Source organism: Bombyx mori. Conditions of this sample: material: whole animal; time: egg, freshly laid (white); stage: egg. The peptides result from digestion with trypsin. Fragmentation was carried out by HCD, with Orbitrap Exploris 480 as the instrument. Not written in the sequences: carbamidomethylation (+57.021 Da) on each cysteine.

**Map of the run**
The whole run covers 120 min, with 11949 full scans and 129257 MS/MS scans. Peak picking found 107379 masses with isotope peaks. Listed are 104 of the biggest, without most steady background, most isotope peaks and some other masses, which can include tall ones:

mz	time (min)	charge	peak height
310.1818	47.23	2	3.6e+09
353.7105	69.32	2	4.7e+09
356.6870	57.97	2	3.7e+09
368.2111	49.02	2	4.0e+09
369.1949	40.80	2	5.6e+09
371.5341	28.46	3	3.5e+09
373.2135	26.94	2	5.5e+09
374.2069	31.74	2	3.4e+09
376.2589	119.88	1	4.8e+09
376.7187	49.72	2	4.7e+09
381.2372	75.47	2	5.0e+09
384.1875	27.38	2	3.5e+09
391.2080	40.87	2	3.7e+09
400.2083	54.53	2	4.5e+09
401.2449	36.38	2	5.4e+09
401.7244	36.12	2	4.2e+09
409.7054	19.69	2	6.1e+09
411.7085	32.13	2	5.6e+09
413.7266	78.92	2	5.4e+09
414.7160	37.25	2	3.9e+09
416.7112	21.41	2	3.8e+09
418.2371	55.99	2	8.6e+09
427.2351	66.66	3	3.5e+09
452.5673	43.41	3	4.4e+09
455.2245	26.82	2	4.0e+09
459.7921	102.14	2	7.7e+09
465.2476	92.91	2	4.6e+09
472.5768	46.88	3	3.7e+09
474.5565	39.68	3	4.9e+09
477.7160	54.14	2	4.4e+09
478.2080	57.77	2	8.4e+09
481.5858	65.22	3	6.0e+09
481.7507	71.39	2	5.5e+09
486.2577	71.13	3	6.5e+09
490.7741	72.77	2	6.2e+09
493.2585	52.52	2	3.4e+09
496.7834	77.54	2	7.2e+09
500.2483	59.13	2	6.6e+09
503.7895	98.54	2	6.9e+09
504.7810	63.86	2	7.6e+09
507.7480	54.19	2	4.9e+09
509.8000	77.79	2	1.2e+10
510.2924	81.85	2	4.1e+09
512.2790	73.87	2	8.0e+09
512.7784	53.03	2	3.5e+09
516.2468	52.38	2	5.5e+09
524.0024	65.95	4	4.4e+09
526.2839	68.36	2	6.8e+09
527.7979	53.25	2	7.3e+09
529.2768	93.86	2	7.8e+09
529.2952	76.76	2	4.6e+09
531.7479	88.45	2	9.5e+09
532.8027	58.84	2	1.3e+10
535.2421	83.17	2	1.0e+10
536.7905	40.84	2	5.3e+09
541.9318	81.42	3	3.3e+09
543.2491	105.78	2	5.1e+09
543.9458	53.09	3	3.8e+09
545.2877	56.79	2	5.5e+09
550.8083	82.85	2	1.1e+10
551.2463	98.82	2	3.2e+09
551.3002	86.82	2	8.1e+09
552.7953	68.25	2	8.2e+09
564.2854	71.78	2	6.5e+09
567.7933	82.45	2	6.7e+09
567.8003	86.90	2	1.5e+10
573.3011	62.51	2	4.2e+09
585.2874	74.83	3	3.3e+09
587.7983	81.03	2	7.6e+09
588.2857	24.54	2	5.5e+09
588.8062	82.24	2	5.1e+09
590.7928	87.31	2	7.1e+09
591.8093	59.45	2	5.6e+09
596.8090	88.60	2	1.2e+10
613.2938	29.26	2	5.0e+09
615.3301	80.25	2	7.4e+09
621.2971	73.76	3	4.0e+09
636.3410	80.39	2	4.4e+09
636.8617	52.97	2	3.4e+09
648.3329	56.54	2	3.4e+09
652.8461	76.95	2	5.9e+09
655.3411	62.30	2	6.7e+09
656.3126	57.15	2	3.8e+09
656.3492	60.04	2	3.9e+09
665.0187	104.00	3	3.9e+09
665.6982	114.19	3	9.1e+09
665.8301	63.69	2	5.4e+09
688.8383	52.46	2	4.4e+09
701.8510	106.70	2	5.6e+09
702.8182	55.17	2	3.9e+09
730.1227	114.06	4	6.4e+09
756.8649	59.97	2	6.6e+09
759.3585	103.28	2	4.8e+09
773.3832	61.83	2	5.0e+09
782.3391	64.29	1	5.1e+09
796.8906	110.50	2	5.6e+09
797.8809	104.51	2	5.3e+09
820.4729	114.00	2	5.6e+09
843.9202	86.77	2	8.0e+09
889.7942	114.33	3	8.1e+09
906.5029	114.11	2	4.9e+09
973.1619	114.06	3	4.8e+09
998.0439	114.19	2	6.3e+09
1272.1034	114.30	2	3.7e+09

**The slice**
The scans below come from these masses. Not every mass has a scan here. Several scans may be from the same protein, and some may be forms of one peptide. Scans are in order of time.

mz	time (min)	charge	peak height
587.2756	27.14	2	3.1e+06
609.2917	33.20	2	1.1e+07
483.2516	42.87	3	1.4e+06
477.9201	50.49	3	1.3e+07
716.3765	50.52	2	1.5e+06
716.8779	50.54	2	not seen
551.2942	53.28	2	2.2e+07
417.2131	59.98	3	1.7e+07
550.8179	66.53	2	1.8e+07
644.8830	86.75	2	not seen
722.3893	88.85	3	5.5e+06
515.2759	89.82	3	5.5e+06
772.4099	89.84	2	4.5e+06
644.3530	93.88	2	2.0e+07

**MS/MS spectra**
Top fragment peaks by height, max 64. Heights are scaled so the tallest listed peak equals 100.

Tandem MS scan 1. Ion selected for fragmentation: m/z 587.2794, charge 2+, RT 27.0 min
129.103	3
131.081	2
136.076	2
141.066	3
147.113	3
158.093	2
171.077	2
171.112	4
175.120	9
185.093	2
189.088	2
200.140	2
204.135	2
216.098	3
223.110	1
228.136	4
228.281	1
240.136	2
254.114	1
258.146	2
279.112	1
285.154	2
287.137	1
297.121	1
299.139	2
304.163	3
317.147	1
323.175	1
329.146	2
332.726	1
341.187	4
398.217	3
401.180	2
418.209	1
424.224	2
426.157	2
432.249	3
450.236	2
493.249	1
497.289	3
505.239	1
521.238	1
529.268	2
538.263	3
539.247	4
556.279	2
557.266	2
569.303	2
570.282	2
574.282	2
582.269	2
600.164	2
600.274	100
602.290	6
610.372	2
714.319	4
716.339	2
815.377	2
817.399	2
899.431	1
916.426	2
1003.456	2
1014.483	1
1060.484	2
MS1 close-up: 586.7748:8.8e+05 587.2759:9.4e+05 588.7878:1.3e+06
Call: GTDCEIVGHGK isolated at M+1 (0.85)
Protein: Elongation factor Tu (692807, Q2F6A6)
Peak labels: 129.103 y_1-H2O, 131.081 a_2, 141.066 b_2-H2O, 147.113 y_1, 204.135 y_2, 341.187 y_3, 398.217 y_4, 497.289 y_5, 610.372 y_6, 899.431 y_8, 1014.483 y_9

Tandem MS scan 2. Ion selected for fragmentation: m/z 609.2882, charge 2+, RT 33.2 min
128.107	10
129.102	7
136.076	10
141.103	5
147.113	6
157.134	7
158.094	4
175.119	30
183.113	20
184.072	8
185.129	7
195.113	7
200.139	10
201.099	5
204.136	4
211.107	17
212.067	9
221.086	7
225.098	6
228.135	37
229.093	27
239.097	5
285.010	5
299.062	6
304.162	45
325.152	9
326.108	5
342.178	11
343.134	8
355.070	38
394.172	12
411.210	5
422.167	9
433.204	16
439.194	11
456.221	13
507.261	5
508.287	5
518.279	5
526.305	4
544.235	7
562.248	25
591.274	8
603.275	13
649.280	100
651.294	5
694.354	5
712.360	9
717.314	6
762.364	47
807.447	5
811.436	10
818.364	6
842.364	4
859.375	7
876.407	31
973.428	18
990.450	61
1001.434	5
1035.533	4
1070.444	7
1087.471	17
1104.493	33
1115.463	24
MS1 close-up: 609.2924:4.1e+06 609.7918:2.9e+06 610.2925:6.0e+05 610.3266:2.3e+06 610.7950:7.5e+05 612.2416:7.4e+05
Call: INNNLSEEER (0.90)
Protein: Elongation factor Tu (692807, Q2F6A6)
Peak labels: 158.094 y_1-NH3, 175.119 y_1, 200.139 a_2, 201.099 int NN-CO, 211.107 b_2-NH3, 228.135 b_2, 229.093 int NN, 304.162 y_2, 325.152 b_3-NH3, 342.178 b_3, 343.134 int NNN, 433.204 y_3, 439.194 b_4-NH3, 456.221 b_4, 544.235 y_4-H2O, 562.248 y_4, 649.280 y_5, 762.364 y_6, 859.375 y_7-NH3, 876.407 y_7, 973.428 y_8-NH3, 990.450 y_8, 1087.471 y_9-NH3, 1104.493 y_9

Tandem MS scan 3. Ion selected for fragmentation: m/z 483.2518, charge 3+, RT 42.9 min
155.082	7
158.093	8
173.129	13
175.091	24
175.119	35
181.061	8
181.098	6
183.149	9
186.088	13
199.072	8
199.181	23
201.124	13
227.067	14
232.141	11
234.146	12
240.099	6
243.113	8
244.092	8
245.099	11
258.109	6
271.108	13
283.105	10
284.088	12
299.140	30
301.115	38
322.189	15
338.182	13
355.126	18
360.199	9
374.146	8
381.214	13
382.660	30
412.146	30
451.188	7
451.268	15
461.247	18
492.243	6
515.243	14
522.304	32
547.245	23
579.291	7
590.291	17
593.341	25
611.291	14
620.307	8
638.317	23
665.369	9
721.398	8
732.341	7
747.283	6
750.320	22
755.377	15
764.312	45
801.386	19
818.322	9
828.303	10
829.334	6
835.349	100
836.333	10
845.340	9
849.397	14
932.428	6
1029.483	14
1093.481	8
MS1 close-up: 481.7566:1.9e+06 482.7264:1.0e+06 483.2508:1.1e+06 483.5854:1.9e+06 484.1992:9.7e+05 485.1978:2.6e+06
Call: LLKPM(ox)VCETGQR (0.99)
Protein: Elongation factor Tu (692807, Q2F6A6)
Peak labels: 158.093 y_1-NH3, 175.119 y_1, 199.181 a_2, 360.199 y_3, 461.247 y_4, 515.243 y_9-CH4SO²⁺, 547.245 y_9²⁺, 579.291 y_10-CH4SO²⁺, 590.291 y_5, 611.291 y_10²⁺, 750.320 y_6, 849.397 y_7, 932.428 y_8-CH4SO, 1029.483 y_9-CH4SO, 1093.481 y_9

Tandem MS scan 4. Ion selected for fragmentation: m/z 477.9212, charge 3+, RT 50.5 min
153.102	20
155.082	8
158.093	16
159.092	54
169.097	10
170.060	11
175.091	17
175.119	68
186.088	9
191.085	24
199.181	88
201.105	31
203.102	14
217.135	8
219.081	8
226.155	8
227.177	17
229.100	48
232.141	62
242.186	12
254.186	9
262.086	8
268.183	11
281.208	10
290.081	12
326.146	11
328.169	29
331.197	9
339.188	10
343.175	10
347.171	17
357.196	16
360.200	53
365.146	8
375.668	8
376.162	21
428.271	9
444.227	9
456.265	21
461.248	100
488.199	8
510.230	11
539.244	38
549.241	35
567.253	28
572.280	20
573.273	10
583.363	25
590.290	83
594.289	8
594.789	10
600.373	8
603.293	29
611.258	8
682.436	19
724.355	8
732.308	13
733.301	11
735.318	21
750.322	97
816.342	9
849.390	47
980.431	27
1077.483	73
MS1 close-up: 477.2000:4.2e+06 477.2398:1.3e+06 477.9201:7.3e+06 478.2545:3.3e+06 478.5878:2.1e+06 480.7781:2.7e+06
Relative to scan 3, the neutral mass is about 15.99 Da lighter. Recurring here: scan 3's y_1, y_3, y_4, y_5, y_6 and y_7. Shifted by that mass, divided by the ion's charge: scan 3's y_9 to 1077.483, y_9²⁺ to 539.244, y_10²⁺ to 603.293.
Call: LLKPMVCETGQR (0.99)
Protein: Elongation factor Tu (692807, Q2F6A6)
Peak labels: 158.093 y_1-NH3, 175.119 y_1, 186.088 int GQ, 199.181 a_2, 201.105 int PM-CO, 226.155 int KP, 227.177 b_2, 229.100 int PM, 242.186 int LK, 262.086 int CE-CO, 290.081 int CE, 328.169 int PMV, 343.175 y_3-NH3, 357.196 int KPM, 360.200 y_3, 375.668 y_6²⁺, 456.265 int KPMV, 461.248 y_4, 488.199 int PMVC, 539.244 y_9²⁺, 572.280 y_5-H2O, 583.363 b_5, 590.290 y_5, 594.289 y_10-H2O²⁺, 594.789 y_10-H2O²⁺ 13C, 603.293 y_10²⁺, 682.436 b_6, 732.308 y_6-H2O, 733.301 y_6-NH3, 750.322 y_6, 849.390 y_7, 980.431 y_8, 1077.483 y_9

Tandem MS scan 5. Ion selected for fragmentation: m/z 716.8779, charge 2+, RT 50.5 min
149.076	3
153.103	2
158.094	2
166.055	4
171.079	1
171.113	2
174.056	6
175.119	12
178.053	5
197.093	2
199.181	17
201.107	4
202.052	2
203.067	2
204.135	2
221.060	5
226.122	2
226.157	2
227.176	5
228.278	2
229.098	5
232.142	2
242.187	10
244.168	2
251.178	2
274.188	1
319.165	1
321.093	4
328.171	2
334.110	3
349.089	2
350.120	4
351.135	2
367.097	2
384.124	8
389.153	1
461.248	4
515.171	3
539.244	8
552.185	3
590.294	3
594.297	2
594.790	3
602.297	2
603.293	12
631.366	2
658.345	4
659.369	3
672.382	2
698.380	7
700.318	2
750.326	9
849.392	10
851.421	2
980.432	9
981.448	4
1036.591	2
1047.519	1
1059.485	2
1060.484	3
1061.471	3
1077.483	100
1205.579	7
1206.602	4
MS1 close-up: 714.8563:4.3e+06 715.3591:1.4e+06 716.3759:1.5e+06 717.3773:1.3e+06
Call: LLKPMVCETGQR isolated at M+1 (0.99)
Protein: Elongation factor Tu (692807, Q2F6A6)
Peak labels: 158.094 y_1-NH3, 175.119 y_1, 199.181 a_2, 226.157 int KP, 227.176 b_2, 242.187 int LK, 328.171 int PMV, 389.153 int VCE, 461.248 y_4, 539.244 y_9²⁺, 590.294 y_5, 603.293 y_10²⁺, 750.326 y_6, 849.392 y_7, 980.432 y_8, 1077.483 y_9, 1205.579 y_10

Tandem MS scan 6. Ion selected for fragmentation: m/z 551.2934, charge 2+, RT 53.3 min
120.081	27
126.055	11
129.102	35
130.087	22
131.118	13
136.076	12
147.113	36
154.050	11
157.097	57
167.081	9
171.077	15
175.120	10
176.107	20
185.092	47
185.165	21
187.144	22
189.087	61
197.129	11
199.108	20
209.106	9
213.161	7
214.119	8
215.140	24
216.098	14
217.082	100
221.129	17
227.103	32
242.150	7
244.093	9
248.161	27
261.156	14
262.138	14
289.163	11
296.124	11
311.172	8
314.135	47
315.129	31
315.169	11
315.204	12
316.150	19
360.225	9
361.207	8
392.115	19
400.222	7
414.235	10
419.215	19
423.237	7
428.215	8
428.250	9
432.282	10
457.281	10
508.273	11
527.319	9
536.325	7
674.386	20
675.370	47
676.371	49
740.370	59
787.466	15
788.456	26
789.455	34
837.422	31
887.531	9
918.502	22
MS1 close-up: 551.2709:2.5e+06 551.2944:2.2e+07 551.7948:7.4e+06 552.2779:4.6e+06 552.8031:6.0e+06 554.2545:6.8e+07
Call: SPEIGADAITK (0.99)
Protein: Elongation factor Tu (692807, Q2F6A6)
Peak labels: 129.102 y_1-H2O, 130.087 y_1-NH3, 147.113 y_1, 157.097 a_2, 167.081 b_2-H2O, 185.092 b_2, 242.150 int IGA, 244.093 int GAD, 248.161 y_2, 296.124 b_3-H2O, 314.135 b_3, 315.129 int GADA, 432.282 y_4, 675.370 y_7, 788.456 y_8
Apparently also in the isolation window: SEVITNVVNK (2+, m/z 551.81): 217.082 b_2, 261.156 y_2, 316.150 b_3, 360.225 y_3, 674.386 y_6, 787.466 y_7

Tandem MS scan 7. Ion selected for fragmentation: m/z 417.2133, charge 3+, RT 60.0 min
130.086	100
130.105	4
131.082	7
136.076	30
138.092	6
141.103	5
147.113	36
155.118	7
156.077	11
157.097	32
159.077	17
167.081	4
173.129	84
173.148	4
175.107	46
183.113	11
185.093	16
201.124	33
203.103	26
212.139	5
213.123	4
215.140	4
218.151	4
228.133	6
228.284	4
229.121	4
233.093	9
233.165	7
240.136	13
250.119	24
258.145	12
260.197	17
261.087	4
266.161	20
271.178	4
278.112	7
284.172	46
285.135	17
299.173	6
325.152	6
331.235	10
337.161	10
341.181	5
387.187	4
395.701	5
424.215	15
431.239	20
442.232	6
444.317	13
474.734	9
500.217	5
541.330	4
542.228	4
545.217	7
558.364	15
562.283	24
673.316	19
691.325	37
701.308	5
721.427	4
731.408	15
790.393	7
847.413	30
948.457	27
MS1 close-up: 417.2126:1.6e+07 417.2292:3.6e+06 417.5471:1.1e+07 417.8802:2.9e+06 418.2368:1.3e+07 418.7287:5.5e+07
Call: TTVTGVEMFHK (0.99)
Protein: Elongation factor Tu (692807, Q2F6A6)
Peak labels: 130.086 y_1-NH3, 131.082 int TG-CO, 147.113 y_1, 157.097 int GV, 159.077 int TG, 173.129 int TV-CO, 175.107 a_2, 183.113 int TV-H2O, 185.093 b_2-H2O, 201.124 int TV, 203.103 b_2, 229.121 int VE, 240.136 int VTG-H2O, 258.145 int VTG, 266.161 y_2-H2O, 284.172 y_2, 285.135 int FH, 337.161 y_5-H2O²⁺, 387.187 y_6-NH3²⁺, 395.701 y_6²⁺, 424.215 y_7²⁺, 431.239 y_3, 442.232 b_5-H2O, 474.734 y_8²⁺, 545.217 int EMFH, 562.283 y_4, 673.316 y_5-H2O, 691.325 y_5, 790.393 y_6, 847.413 y_7, 948.457 y_8

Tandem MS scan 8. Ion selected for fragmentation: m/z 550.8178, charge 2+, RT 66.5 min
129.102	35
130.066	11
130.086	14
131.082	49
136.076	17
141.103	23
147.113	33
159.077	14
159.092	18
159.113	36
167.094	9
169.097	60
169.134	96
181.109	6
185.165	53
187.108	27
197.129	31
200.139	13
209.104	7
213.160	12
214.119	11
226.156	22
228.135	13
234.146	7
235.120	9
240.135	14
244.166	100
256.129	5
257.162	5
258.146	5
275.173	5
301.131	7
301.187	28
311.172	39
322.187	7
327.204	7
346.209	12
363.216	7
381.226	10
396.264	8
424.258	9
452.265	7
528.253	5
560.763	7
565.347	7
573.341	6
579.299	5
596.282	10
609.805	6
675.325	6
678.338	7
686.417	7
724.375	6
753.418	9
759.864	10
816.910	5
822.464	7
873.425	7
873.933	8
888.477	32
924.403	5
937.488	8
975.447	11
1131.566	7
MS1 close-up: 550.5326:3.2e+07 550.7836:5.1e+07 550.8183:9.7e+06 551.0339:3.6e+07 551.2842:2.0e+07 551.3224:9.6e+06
Call: VLSDLNLAQK (0.99)
Protein: Elongation factor Tu (692807, Q2F6A6)
Peak labels: 129.102 y_1-H2O, 130.086 y_1-NH3, 147.113 y_1, 185.165 a_2, 213.160 b_2, 257.162 y_2-H2O, 258.146 y_2-NH3, 275.173 y_2, 346.209 y_3, 573.341 y_5, 686.417 y_6, 888.477 y_8, 937.488 b_9-NH3

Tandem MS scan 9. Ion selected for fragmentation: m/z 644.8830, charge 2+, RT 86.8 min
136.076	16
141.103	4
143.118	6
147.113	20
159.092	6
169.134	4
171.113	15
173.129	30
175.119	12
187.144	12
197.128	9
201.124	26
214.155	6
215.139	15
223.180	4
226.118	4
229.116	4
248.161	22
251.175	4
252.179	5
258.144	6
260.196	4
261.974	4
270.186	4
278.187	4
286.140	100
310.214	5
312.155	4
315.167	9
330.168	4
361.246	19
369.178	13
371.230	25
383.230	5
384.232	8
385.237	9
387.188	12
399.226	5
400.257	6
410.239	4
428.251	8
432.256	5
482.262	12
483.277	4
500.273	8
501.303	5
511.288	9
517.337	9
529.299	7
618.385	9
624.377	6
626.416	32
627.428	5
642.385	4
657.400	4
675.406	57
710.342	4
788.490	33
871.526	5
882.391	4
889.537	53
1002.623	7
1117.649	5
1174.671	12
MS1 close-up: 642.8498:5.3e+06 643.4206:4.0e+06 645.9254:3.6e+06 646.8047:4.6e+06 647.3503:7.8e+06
Call: LGDITLGTGVITK isolated at M+1 (0.99)
Protein: Elongation factor Tu (692807, Q2F6A6)
Peak labels: 143.118 a_2, 147.113 y_1, 171.113 b_2, 187.144 int IT-CO, 197.128 int IT-H2O, 215.139 int IT, 248.161 y_2, 258.144 a_3, 286.140 b_3, 312.155 int DIT-H2O, 315.167 int GTGV, 330.168 int DIT, 361.246 y_3, 371.230 a_4, 387.188 int GDIT, 399.226 b_4, 482.262 b_5-H2O, 500.273 b_5, 517.337 y_5, 618.385 y_6, 657.400 y_7-H2O, 675.406 y_7, 788.490 y_8, 871.526 y_9-H2O, 889.537 y_9, 1002.623 y_10, 1117.649 y_11, 1174.671 y_12

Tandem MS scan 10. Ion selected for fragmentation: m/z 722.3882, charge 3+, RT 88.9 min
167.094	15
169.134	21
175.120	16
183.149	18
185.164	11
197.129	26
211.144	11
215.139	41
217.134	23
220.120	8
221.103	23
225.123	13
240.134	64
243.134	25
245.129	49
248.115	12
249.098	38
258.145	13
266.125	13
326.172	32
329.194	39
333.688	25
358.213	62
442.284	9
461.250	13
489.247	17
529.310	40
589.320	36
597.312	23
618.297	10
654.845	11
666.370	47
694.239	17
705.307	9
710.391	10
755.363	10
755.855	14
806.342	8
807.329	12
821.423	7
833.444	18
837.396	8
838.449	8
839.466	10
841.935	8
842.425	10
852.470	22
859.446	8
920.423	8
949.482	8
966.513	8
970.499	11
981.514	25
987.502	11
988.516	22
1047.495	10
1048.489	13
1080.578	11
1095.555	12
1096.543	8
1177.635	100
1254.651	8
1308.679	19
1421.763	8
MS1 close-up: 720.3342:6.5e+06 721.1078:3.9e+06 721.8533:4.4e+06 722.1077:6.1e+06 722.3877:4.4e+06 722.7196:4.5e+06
Call: ELEKPFLMPVESVHSIPGR (0.99)
Protein: Elongation factor Tu (692807, Q2F6A6)
Peak labels: 169.134 int PV-CO, 175.120 y_1, 183.149 int IP-CO, 197.129 int PV, 211.144 int IP, 215.139 a_2, 217.134 int PF-CO, 225.123 b_2-H2O, 240.134 int EK-H2O, 243.134 b_2, 245.129 int PF, 258.145 int EK, 326.172 int PVE, 329.194 y_3, 333.688 y_6²⁺, 358.213 int PFL, 529.310 y_5, 589.320 y_11²⁺, 654.845 y_12²⁺, 666.370 y_6, 833.444 y_15²⁺, 839.466 b_7-H2O, 852.470 y_8, 981.514 y_9, 987.502 b_18-NH3²⁺, 988.516 b_8, 1080.578 y_10, 1177.635 y_11, 1308.679 y_12, 1421.763 y_13

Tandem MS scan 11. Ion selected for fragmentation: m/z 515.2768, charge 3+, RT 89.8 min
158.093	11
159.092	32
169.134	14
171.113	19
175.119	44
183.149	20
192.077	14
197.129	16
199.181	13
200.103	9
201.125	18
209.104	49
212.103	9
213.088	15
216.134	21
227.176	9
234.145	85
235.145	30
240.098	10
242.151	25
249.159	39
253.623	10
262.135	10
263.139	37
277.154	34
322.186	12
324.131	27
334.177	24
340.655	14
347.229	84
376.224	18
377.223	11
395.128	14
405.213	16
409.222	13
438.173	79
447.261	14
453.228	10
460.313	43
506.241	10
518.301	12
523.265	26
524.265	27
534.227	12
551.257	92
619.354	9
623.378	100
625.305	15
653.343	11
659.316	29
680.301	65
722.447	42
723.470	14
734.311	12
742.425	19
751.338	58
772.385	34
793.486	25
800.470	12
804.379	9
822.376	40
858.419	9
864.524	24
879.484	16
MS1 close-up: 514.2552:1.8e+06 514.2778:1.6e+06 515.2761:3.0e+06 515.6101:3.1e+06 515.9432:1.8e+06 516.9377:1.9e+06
Call: AHDNLEAAVYILSK (0.99)
Protein: Elongation factor Tu (692807, Q2F6A6)
Peak labels: 171.113 int AV, 199.181 int IL-CO, 201.125 int LS, 209.104 b_2, 216.134 y_2-H2O, 227.176 int IL, 234.145 y_2, 235.145 int VY-CO, 242.151 int AAV, 249.159 int YI-CO, 263.139 int VY, 277.154 int YI, 324.131 b_3, 334.177 int AVY, 340.655 b_6²⁺, 347.229 y_3, 376.224 int VYI, 405.213 int AAVY, 438.173 b_4, 447.261 int AVYI, 460.313 y_4, 523.265 a_5, 534.227 b_5-NH3, 551.257 b_5, 623.378 y_5, 680.301 b_6, 722.447 y_6, 734.311 b_7-NH3, 751.338 b_7, 793.486 y_7, 822.376 b_8, 864.524 y_8

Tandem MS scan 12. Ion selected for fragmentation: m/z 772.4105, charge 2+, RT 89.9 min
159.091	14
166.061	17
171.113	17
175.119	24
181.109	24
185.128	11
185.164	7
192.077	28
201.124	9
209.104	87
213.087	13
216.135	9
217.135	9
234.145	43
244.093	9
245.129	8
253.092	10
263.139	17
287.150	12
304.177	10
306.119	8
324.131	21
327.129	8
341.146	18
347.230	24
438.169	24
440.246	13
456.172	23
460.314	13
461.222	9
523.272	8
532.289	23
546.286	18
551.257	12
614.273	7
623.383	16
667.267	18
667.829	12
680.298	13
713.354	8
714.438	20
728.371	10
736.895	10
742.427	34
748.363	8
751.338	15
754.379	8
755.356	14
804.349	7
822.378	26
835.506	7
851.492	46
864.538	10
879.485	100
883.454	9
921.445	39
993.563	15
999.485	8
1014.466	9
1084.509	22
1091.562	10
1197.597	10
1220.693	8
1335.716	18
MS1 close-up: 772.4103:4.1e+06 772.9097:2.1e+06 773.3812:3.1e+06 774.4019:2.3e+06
The same neutral mass as scan 11, in a different charge state and at about the same time. The peaks in common include scan 11's b_5, b_6, b_7, b_8, y_2, y_3, y_4 and y_5.
Call: AHDNLEAAVYILSK (0.99)
Protein: Elongation factor Tu (692807, Q2F6A6)
Peak labels: 171.113 int AV, 181.109 a_2, 201.124 int LS, 209.104 b_2, 216.135 y_2-H2O, 234.145 y_2, 253.092 int HD, 263.139 int VY, 306.119 b_3-H2O, 324.131 b_3, 347.230 y_3, 438.169 b_4, 460.314 y_4, 461.222 b_9²⁺, 551.257 b_5, 623.383 y_5, 680.298 b_6, 728.371 y_13-NH3²⁺, 736.895 y_13²⁺, 751.338 b_7, 822.378 b_8, 921.445 b_9, 993.563 y_9, 1084.509 b_10, 1197.597 b_11, 1220.693 y_11, 1335.716 y_12

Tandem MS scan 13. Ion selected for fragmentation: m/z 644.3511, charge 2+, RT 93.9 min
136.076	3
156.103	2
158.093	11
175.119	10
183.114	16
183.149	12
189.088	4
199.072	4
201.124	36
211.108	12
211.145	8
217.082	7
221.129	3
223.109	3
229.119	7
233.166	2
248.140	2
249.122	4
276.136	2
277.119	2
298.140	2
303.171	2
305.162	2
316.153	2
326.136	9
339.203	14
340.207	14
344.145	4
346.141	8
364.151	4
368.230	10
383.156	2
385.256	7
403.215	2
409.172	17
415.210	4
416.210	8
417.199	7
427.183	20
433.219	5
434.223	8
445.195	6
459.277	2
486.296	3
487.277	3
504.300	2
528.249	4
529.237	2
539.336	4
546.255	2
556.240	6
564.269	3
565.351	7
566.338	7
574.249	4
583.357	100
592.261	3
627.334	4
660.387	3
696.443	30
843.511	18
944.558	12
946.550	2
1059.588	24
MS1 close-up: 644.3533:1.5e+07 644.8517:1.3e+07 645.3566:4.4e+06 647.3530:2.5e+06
Call: EVDTFIPTPIR (0.99)
Protein: Elongation factor Tu (692807, Q2F6A6)
Peak labels: 158.093 y_1-NH3, 175.119 y_1, 183.149 int IP-CO, 189.088 int DT-CO, 199.072 int DT-H2O, 201.124 a_2, 211.108 b_2-H2O, 211.145 int IP, 217.082 int DT, 221.129 int TF-CO, 229.119 b_2, 249.122 int TF, 316.153 a_3, 326.136 b_3-H2O, 344.145 b_3, 346.141 int DTF-H2O, 364.151 int DTF, 368.230 y_3-NH3, 385.256 y_3, 417.199 a_4, 427.183 b_4-H2O, 445.195 b_4, 564.269 a_5, 565.351 y_5-H2O, 574.249 b_5-H2O, 583.357 y_5, 592.261 b_5, 696.443 y_6, 843.511 y_7, 944.558 y_8, 1059.588 y_9

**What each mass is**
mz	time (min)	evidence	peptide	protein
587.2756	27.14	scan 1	GTDCEIVGHGK isolated at M+1	Elongation factor Tu (Q2F6A6)
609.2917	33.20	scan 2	INNNLSEEER	Elongation factor Tu (Q2F6A6)
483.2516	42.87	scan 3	LLKPM(ox)VCETGQR	Elongation factor Tu (Q2F6A6)
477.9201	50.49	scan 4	LLKPMVCETGQR	Elongation factor Tu (Q2F6A6)
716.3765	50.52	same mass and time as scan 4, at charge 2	LLKPMVCETGQR	Elongation factor Tu (Q2F6A6)
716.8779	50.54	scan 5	LLKPMVCETGQR isolated at M+1	Elongation factor Tu (Q2F6A6)
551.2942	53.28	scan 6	SPEIGADAITK	Elongation factor Tu (Q2F6A6)
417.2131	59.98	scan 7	TTVTGVEMFHK	Elongation factor Tu (Q2F6A6)
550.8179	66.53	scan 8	VLSDLNLAQK	Elongation factor Tu (Q2F6A6)
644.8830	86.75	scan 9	LGDITLGTGVITK isolated at M+1	Elongation factor Tu (Q2F6A6)
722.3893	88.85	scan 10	ELEKPFLMPVESVHSIPGR	Elongation factor Tu (Q2F6A6)
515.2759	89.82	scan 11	AHDNLEAAVYILSK	Elongation factor Tu (Q2F6A6)
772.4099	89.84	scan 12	AHDNLEAAVYILSK	Elongation factor Tu (Q2F6A6)
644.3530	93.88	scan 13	EVDTFIPTPIR	Elongation factor Tu (Q2F6A6)

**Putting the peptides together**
- Scans 1, 2, 3, 4, 5, 6, 7, 8, 9, 10, 11, 12 and 13: 10 peptides of Elongation factor Tu (692807, Q2F6A6). These scans cover residues 82-91, 229-239, 243-272, 288-298, 302-312, 349-362, 410-421 and 426-448 of its 465 residues.